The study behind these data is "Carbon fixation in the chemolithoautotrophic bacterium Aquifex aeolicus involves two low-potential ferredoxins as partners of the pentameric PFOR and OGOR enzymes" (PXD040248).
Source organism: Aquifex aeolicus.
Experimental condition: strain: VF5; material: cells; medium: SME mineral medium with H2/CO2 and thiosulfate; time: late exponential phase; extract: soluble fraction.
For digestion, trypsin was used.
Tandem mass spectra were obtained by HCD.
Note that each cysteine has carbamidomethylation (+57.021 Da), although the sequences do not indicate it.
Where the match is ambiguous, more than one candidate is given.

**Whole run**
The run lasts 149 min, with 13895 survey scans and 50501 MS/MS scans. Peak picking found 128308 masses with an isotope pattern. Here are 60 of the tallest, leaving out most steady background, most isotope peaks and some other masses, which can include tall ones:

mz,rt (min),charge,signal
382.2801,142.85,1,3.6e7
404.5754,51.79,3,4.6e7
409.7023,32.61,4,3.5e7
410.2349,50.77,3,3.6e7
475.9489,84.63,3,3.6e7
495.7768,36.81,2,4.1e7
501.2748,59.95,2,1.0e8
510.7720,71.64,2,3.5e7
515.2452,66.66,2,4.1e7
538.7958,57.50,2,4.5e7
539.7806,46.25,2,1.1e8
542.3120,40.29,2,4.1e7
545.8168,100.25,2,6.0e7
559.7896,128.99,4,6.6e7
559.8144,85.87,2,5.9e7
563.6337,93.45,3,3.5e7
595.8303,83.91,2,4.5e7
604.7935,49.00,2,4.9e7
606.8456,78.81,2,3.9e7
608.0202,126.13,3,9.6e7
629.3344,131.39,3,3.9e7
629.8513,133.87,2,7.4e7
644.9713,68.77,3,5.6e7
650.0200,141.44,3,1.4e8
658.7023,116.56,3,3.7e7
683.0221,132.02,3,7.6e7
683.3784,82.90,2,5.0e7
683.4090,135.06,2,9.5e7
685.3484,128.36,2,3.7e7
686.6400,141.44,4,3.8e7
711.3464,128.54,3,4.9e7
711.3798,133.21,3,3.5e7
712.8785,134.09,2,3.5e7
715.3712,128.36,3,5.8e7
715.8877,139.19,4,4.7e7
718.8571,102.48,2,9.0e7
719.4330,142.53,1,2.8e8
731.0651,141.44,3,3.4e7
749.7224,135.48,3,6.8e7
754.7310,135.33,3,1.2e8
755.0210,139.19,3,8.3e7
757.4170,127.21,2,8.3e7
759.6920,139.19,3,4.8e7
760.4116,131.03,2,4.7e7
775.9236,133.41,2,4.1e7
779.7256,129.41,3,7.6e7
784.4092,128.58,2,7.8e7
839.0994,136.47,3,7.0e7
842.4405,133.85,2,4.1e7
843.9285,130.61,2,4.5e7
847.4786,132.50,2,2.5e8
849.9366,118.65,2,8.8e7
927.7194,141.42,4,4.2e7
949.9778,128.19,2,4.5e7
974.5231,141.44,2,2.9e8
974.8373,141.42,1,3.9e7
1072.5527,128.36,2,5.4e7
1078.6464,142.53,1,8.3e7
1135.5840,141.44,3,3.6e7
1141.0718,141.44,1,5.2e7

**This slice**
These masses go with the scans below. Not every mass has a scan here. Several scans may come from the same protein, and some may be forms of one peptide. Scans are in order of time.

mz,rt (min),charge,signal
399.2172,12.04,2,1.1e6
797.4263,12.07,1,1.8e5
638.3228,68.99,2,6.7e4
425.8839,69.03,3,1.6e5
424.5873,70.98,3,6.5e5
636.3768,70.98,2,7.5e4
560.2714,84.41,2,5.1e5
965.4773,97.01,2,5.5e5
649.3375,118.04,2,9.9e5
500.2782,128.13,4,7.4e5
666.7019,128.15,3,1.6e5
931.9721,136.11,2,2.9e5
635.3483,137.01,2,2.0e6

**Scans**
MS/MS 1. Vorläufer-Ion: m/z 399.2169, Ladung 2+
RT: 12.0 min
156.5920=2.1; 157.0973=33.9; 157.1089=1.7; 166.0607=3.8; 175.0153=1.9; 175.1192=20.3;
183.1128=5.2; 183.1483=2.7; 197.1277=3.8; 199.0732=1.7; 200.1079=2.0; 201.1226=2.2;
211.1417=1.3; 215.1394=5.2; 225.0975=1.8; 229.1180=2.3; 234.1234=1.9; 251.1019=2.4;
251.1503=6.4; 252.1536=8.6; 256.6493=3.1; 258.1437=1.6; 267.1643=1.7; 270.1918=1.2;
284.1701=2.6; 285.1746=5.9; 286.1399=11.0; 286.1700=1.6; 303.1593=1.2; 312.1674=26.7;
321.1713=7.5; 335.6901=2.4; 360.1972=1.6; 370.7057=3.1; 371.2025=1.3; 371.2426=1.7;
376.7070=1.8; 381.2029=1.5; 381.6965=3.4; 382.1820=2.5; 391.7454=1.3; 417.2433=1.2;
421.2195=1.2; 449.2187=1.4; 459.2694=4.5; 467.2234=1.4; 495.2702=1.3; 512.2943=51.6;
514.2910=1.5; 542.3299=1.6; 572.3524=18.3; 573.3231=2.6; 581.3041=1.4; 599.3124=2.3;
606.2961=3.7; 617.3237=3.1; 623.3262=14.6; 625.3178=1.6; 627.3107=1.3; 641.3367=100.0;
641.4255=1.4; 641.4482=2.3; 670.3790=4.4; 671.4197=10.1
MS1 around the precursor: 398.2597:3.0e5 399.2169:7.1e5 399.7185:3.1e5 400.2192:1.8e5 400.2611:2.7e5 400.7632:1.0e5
Proposed peptide: GVELSHR 0.90
From: Small ribosomal subunit protein bS16 (rpsP, O66523)
Ions assigned:
157.0973	b2
157.1089	y1-H2O
175.1192	y1
183.1128	internal-LS-H2O
201.1226	internal-LS
225.0975	internal-SH
229.1180	internal-VE
256.6493	y4²⁺
258.1437	a3
286.1399	b3
303.1593	b6-H2O²⁺
312.1674	y5-H2O²⁺
321.1713	y5²⁺
370.7057	y6²⁺
381.2029	y3-H2O
382.1820	y3-NH3
467.2234	internal-ELSH
495.2702	y4-NH3
512.2943	y4
641.3367	y5

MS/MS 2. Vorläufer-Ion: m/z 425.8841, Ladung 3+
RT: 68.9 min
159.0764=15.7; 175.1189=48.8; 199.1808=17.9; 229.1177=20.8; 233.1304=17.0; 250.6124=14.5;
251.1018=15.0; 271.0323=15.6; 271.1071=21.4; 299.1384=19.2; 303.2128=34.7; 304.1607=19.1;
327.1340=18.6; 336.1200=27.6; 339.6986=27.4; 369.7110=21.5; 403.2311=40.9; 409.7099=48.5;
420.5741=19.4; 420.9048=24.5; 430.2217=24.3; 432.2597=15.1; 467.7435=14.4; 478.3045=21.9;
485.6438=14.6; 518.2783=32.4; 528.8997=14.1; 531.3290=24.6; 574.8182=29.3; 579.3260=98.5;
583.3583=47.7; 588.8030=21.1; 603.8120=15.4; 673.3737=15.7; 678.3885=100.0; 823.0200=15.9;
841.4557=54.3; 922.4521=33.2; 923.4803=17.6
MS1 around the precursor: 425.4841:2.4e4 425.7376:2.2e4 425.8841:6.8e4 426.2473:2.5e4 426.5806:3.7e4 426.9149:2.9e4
Proposed peptide: VGDYYVFEKR 0.99
From: Small ribosomal subunit protein bS16 (rpsP, O66523)
Ions assigned:
175.1189	y1
303.2128	y2
336.1200	internal-GDY
339.6986	y5²⁺
432.2597	y3
579.3260	y4
678.3885	y5
841.4557	y6

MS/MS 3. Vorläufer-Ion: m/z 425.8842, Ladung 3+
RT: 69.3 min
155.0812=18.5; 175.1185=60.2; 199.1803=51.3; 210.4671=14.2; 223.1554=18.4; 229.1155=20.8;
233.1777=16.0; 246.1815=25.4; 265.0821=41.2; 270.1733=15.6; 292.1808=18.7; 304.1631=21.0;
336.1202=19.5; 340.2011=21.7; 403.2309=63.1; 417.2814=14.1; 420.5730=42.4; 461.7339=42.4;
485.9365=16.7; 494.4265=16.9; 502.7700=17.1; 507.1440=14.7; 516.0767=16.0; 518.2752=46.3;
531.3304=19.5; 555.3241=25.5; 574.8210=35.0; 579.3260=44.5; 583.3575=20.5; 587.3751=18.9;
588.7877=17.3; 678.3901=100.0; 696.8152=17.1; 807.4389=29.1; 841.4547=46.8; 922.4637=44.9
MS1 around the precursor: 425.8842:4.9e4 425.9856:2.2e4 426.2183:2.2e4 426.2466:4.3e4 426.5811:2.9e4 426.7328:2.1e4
The same precursor as scan 2 and at about the same time. The peaks in common include that scan's y1, y4, y5 and y6.
Proposed peptide: VGDYYVFEKR 0.99
From: Small ribosomal subunit protein bS16 (rpsP, O66523)
Ions assigned:
175.1185	y1
336.1202	internal-GDY
502.7700	y7²⁺
579.3260	y4
588.7877	y9²⁺
678.3901	y5
841.4547	y6

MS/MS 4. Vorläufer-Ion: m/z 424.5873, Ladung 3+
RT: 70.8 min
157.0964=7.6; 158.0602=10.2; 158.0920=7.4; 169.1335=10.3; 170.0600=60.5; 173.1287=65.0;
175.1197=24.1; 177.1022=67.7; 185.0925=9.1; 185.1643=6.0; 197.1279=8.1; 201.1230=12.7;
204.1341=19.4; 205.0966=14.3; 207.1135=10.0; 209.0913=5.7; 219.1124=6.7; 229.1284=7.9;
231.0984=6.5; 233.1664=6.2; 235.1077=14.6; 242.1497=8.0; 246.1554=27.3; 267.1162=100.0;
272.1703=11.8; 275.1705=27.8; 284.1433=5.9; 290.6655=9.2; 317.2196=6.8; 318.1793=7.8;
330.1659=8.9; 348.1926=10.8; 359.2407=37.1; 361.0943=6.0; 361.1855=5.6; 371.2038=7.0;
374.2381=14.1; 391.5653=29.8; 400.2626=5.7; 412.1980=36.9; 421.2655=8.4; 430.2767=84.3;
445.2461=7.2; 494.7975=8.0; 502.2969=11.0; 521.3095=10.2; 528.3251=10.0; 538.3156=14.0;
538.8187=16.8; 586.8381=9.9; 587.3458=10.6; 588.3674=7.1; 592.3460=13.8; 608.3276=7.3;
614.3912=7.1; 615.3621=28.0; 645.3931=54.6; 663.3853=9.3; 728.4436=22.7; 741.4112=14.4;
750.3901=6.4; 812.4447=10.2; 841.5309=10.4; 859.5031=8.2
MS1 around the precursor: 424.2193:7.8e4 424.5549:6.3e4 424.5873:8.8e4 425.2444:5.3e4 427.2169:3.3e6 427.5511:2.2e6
Proposed peptide: VPSFLISQKPR 0.99
From: CRISPR-associated protein Cas5 (aq_373, O66696)
Ions assigned:
158.0920	y1-NH3
169.1335	a2
175.1197	y1
197.1279	b2
272.1703	y2
391.5653	y10³⁺
400.2626	y3
421.2655	y7²⁺
494.7975	y8²⁺
528.3251	y4
538.3156	y9²⁺
538.8187	y9²⁺ M+1
586.8381	y10²⁺
615.3621	y5
728.4436	y6
841.5309	y7

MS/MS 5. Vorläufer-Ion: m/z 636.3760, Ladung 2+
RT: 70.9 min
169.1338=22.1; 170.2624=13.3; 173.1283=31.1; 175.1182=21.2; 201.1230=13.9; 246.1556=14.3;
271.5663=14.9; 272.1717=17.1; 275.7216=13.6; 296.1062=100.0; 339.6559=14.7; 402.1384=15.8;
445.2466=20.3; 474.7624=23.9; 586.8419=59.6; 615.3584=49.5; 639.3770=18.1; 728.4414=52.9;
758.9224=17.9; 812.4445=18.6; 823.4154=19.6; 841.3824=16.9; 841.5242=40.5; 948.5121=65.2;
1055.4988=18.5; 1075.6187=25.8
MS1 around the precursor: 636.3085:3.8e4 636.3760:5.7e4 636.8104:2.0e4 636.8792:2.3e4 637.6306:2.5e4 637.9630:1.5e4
The same neutral mass as scan 4, in a different charge state and at about the same time. Shared peaks include scan 4's y1, y2, y5, y6, y7 and y10²⁺.
Proposed peptide: VPSFLISQKPR 0.99
From: CRISPR-associated protein Cas5 (aq_373, O66696)
Ions assigned:
169.1338	a2
173.1283	internal-IS-CO
175.1182	y1
201.1230	internal-IS
272.1717	y2
445.2466	internal-PSFL
586.8419	y10²⁺
615.3584	y5
728.4414	y6
841.5242	y7
1075.6187	y9

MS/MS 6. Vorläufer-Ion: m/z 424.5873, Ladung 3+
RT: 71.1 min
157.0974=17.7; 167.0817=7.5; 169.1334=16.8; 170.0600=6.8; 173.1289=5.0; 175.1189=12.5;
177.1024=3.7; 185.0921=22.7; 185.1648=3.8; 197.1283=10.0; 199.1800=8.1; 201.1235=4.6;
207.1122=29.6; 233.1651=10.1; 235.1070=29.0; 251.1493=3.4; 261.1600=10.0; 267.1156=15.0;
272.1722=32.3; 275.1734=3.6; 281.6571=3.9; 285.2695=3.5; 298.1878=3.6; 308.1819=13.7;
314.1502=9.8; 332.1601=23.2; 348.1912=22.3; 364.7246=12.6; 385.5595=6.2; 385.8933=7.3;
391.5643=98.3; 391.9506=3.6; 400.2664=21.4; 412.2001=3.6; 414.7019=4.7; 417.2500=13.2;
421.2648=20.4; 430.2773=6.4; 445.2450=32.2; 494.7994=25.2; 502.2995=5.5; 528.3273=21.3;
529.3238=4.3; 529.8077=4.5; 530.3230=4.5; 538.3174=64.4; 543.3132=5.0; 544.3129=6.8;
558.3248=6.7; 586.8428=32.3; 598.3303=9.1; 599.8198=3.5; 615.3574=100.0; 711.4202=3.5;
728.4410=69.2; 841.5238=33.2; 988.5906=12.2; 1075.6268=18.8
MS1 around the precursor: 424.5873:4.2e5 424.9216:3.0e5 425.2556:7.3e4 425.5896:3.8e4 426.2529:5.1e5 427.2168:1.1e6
Same precursor as scan 4 and at about the same time. The peaks in common include scan 4's y5, y6, y7, y7²⁺, y8²⁺, y9²⁺, y10²⁺ and y10³⁺.
Proposed peptide: VPSFLISQKPR 0.99
From: CRISPR-associated protein Cas5 (aq_373, O66696)
Ions assigned:
157.0974	internal-PS-CO
167.0817	internal-PS-H2O
169.1334	a2
173.1289	internal-IS-CO
175.1189	y1
185.0921	internal-PS
197.1283	b2
201.1235	internal-IS
207.1122	internal-SF-CO
233.1651	internal-FL-CO
235.1070	internal-SF
261.1600	internal-FL
272.1722	y2
308.1819	y5²⁺
314.1502	internal-PSF-H2O
332.1601	internal-PSF
348.1912	internal-SFL
364.7246	y6²⁺
391.5643	y10³⁺
400.2664	y3
421.2648	y7²⁺
445.2450	internal-PSFL
494.7994	y8²⁺
528.3273	y4
529.8077	y9-NH3²⁺
538.3174	y9²⁺
544.3129	b5
558.3248	internal-PSFLI
586.8428	y10²⁺
598.3303	y5-NH3
615.3574	y5
711.4202	y6-NH3
728.4410	y6
841.5238	y7
988.5906	y8
1075.6268	y9

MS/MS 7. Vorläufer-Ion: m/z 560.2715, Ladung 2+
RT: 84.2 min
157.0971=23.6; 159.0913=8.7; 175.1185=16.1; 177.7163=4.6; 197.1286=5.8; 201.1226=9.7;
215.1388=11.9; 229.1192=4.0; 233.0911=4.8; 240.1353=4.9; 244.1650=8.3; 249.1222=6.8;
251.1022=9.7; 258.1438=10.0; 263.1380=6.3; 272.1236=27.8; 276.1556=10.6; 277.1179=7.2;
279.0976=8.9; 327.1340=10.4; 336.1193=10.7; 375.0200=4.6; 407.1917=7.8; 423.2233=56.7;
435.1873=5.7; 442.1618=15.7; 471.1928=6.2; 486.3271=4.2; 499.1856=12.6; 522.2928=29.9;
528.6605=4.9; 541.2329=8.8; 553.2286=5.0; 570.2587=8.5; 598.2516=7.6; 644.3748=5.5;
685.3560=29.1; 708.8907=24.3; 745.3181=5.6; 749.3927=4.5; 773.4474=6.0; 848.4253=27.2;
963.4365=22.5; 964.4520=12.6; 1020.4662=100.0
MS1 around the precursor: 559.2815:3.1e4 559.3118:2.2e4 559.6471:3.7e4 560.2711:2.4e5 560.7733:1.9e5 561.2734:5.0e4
Against scan 2, this peptide measures about 156.10 Da lighter. Shifted by that mass: that scan's y3 to 276.1556 (y2 here), y4 to 423.2233 (y3 here), y5 to 522.2928 (y4 here), y6 to 685.3560 (y5 here).
Proposed peptide: VGDYYVFEK 0.99
From: Small ribosomal subunit protein bS16 (rpsP, O66523)
Ions assigned:
157.0971	b2
249.1222	internal-FE-CO
251.1022	internal-DY-CO
258.1438	y2-H2O
263.1380	internal-YV
272.1236	b3
276.1556	y2
277.1179	internal-FE
279.0976	internal-DY
327.1340	internal-YY
336.1193	internal-GDY
407.1917	a4
423.2233	y3
435.1873	b4
442.1618	internal-DYY
499.1856	internal-GDYY
522.2928	y4
541.2329	internal-DYYV
570.2587	a5
598.2516	b5
685.3560	y5
848.4253	y6
963.4365	y7
1020.4662	y8

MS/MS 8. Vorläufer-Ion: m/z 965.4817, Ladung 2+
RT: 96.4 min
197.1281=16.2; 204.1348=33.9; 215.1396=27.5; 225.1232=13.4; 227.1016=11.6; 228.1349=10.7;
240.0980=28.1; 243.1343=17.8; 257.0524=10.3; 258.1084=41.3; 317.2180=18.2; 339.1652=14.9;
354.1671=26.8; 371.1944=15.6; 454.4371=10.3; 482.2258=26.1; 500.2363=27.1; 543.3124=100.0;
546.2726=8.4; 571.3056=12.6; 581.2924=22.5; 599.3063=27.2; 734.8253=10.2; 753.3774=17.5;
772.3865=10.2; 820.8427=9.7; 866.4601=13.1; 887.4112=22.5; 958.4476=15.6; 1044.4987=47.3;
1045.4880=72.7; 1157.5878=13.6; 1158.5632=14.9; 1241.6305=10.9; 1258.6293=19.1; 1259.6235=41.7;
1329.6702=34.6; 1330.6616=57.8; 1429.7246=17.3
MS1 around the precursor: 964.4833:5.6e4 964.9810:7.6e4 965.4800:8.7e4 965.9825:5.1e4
Proposed peptide: no peptide assigned

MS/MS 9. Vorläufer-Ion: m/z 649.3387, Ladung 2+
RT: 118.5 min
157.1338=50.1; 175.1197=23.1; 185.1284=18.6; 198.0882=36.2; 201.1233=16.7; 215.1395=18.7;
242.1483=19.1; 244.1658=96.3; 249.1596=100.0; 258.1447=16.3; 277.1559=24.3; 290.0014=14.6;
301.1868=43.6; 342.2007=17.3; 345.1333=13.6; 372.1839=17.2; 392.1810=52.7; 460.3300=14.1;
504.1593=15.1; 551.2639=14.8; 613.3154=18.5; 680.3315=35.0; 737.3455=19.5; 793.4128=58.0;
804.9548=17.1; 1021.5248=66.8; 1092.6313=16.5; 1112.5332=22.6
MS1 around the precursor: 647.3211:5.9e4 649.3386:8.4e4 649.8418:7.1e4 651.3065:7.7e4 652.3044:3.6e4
Proposed peptide: YIDILGTYDPK 0.98
From: Small ribosomal subunit protein bS16 (rpsP, O66523)
Ions assigned:
244.1658	y2
249.1596	a2
277.1559	b2
392.1810	b3
680.3315	y6
793.4128	y7
1021.5248	y9

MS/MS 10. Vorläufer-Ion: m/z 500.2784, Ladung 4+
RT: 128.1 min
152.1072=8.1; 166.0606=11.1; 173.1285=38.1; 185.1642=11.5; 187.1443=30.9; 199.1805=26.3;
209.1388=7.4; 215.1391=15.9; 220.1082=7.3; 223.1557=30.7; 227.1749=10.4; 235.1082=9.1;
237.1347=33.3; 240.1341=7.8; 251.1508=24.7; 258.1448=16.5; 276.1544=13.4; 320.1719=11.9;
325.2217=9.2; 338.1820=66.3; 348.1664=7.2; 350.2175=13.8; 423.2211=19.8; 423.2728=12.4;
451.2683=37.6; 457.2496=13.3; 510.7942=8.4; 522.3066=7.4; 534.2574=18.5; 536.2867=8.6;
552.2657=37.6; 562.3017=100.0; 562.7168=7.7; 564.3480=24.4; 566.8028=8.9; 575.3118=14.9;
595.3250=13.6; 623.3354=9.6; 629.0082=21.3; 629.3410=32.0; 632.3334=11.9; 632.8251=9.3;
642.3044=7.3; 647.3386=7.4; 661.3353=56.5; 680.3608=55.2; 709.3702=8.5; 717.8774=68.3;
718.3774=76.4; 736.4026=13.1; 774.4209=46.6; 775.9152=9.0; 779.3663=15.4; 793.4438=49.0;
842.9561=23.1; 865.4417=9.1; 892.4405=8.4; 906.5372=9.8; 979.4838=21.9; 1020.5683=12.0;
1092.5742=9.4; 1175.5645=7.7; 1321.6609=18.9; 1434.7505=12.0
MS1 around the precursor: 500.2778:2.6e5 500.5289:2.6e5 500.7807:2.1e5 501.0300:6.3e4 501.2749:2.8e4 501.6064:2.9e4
Proposed peptide: LTVHILGDENLLKEFEK 0.99
From: CRISPR-associated protein Cas5 (aq_373, O66696)
Ions assigned:
187.1443	a2
199.1805	internal-IL-CO
209.1388	internal-VH-CO
215.1391	b2
223.1557	internal-HI-CO
227.1749	internal-IL
237.1347	internal-VH
251.1508	internal-HI
258.1448	y2-H2O
276.1544	y2
320.1719	internal-TVH-H2O
338.1820	internal-TVH
350.2175	internal-VHI
423.2211	y3
423.2728	a4
451.2683	b4
510.7942	y8²⁺
534.2574	y4-H2O
552.2657	y4
562.3017	y14³⁺
564.3480	b5
566.8028	y9-NH3²⁺
575.3118	y9²⁺
595.3250	y15³⁺
629.0082	y16³⁺
629.3410	y16³⁺ M+1
632.8251	y10²⁺
661.3353	y11²⁺
680.3608	y5
709.3702	y12-NH3²⁺
717.8774	y12²⁺
718.3774	y12²⁺ M+1
774.4209	y13²⁺
793.4438	y6
842.9561	y14²⁺
906.5372	y7
1020.5683	y8
1092.5742	b10
1321.6609	y11
1434.7505	y12

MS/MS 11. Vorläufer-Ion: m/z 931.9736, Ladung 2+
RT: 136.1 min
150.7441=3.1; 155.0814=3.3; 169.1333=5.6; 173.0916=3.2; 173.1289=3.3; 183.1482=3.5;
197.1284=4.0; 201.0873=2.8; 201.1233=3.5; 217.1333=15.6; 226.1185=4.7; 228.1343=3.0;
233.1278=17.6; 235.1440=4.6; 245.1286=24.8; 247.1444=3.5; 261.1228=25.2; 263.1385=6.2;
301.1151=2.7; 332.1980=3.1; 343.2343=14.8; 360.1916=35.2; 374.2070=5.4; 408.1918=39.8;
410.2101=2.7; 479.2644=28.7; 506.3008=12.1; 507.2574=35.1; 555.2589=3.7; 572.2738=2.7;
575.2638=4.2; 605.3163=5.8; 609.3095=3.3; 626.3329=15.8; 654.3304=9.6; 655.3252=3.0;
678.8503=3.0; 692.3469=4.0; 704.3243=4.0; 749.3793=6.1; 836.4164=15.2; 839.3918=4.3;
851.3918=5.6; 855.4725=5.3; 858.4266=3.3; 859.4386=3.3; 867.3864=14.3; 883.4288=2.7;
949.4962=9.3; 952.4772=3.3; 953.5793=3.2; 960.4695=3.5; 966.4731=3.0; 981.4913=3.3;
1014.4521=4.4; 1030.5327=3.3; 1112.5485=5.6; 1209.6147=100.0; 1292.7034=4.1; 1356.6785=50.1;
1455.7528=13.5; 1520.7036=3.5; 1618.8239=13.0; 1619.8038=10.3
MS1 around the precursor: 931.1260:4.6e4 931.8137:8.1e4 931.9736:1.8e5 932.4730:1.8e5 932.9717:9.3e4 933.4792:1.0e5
Proposed peptide: FPYVFPYLSGGEYPVK 0.99
From: CRISPR-associated protein Cas5 (aq_373, O66696)
Ions assigned:
169.1333	internal-PV-CO
173.1289	internal-LS-CO
197.1284	internal-PV
201.1233	internal-LS
217.1333	a2
233.1278	internal-PY-CO
235.1440	internal-YV-CO
245.1286	b2
247.1444	internal-VF
261.1228	internal-PY
263.1385	internal-YV
343.2343	y3
360.1916	internal-PYV
374.2070	internal-PYL
408.1918	b3
410.2101	internal-YVF
479.2644	a4
506.3008	y4
507.2574	b4
605.3163	y11²⁺
626.3329	a5
654.3304	b5
678.8503	y12²⁺
749.3793	y7
836.4164	y8
858.4266	y15²⁺
949.4962	y9
1112.5485	y10
1209.6147	y11
1356.6785	y12
1455.7528	y13
1520.7036	b13
1618.8239	y14

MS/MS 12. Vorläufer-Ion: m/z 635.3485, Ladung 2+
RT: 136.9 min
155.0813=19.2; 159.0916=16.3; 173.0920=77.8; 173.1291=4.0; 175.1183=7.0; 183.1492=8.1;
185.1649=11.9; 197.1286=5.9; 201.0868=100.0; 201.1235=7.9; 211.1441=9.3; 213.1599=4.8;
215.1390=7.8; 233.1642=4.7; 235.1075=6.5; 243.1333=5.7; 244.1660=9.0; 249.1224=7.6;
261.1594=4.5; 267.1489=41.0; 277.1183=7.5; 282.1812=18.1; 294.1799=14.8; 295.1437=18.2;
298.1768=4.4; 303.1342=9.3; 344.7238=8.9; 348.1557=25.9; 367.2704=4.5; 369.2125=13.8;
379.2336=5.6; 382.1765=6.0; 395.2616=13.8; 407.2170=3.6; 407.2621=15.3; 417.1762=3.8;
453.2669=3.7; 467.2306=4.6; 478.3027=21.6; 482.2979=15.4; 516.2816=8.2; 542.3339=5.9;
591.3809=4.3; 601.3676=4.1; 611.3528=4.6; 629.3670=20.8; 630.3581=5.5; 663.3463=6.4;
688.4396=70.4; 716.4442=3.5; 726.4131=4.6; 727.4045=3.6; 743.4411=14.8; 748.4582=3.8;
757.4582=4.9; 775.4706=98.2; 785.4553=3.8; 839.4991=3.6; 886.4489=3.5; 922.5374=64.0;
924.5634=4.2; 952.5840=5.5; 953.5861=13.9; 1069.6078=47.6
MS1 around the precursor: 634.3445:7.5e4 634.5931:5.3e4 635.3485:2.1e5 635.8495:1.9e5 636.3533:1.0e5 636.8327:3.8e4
Proposed peptide: AEFFSPIALFK 0.99
From: CRISPR-associated protein Cas5 (aq_373, O66696)
Ions assigned:
173.0920	a2
183.1492	internal-PI-CO
201.0868	b2
211.1441	internal-PI
233.1642	internal-LF-CO
235.1075	internal-FS
249.1224	internal-EF-CO
261.1594	internal-LF
267.1489	internal-FF-CO
277.1183	internal-EF
282.1812	internal-PIA
294.1799	y2
295.1437	internal-FF
298.1768	internal-SPI
344.7238	y6²⁺
348.1557	b3
369.2125	internal-SPIA
379.2336	y7-H2O²⁺
382.1765	internal-FFS
407.2621	y3
478.3027	y4
542.3339	internal-PIALF
591.3809	y5
688.4396	y6
757.4582	y7-H2O
775.4706	y7
922.5374	y8
1069.6078	y9

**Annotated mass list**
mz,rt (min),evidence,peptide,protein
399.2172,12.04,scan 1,GVELSHR,rpsP
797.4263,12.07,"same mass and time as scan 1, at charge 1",GVELSHR,rpsP
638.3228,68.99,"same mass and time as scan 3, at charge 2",VGDYYVFEKR,rpsP
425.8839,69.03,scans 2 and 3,VGDYYVFEKR,rpsP
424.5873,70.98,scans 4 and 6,VPSFLISQKPR,CRISPR-associated protein Cas5 (O66696)
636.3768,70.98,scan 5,VPSFLISQKPR,CRISPR-associated protein Cas5 (O66696)
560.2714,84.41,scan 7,VGDYYVFEK,rpsP
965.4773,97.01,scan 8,unknown,-
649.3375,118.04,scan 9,YIDILGTYDPK,rpsP
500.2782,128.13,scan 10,LTVHILGDENLLKEFEK,CRISPR-associated protein Cas5 (O66696)
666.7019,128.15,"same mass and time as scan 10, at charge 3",LTVHILGDENLLKEFEK,CRISPR-associated protein Cas5 (O66696)
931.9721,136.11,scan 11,FPYVFPYLSGGEYPVK,CRISPR-associated protein Cas5 (O66696)
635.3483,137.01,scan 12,AEFFSPIALFK,CRISPR-associated protein Cas5 (O66696)

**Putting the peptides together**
- Scans 1, 2, 3, 7 and 9: 4 peptides of Small ribosomal subunit protein bS16 (rpsP, O66523). These scans cover residues 33-43, 62-68 and 92-101 of its 112 residues.
- Scans 4, 5, 6, 10, 11 and 12: 4 peptides of CRISPR-associated protein Cas5 (aq_373, O66696). These scans cover residues 6-16, 95-111, 115-130 and 177-187 of its 219 residues.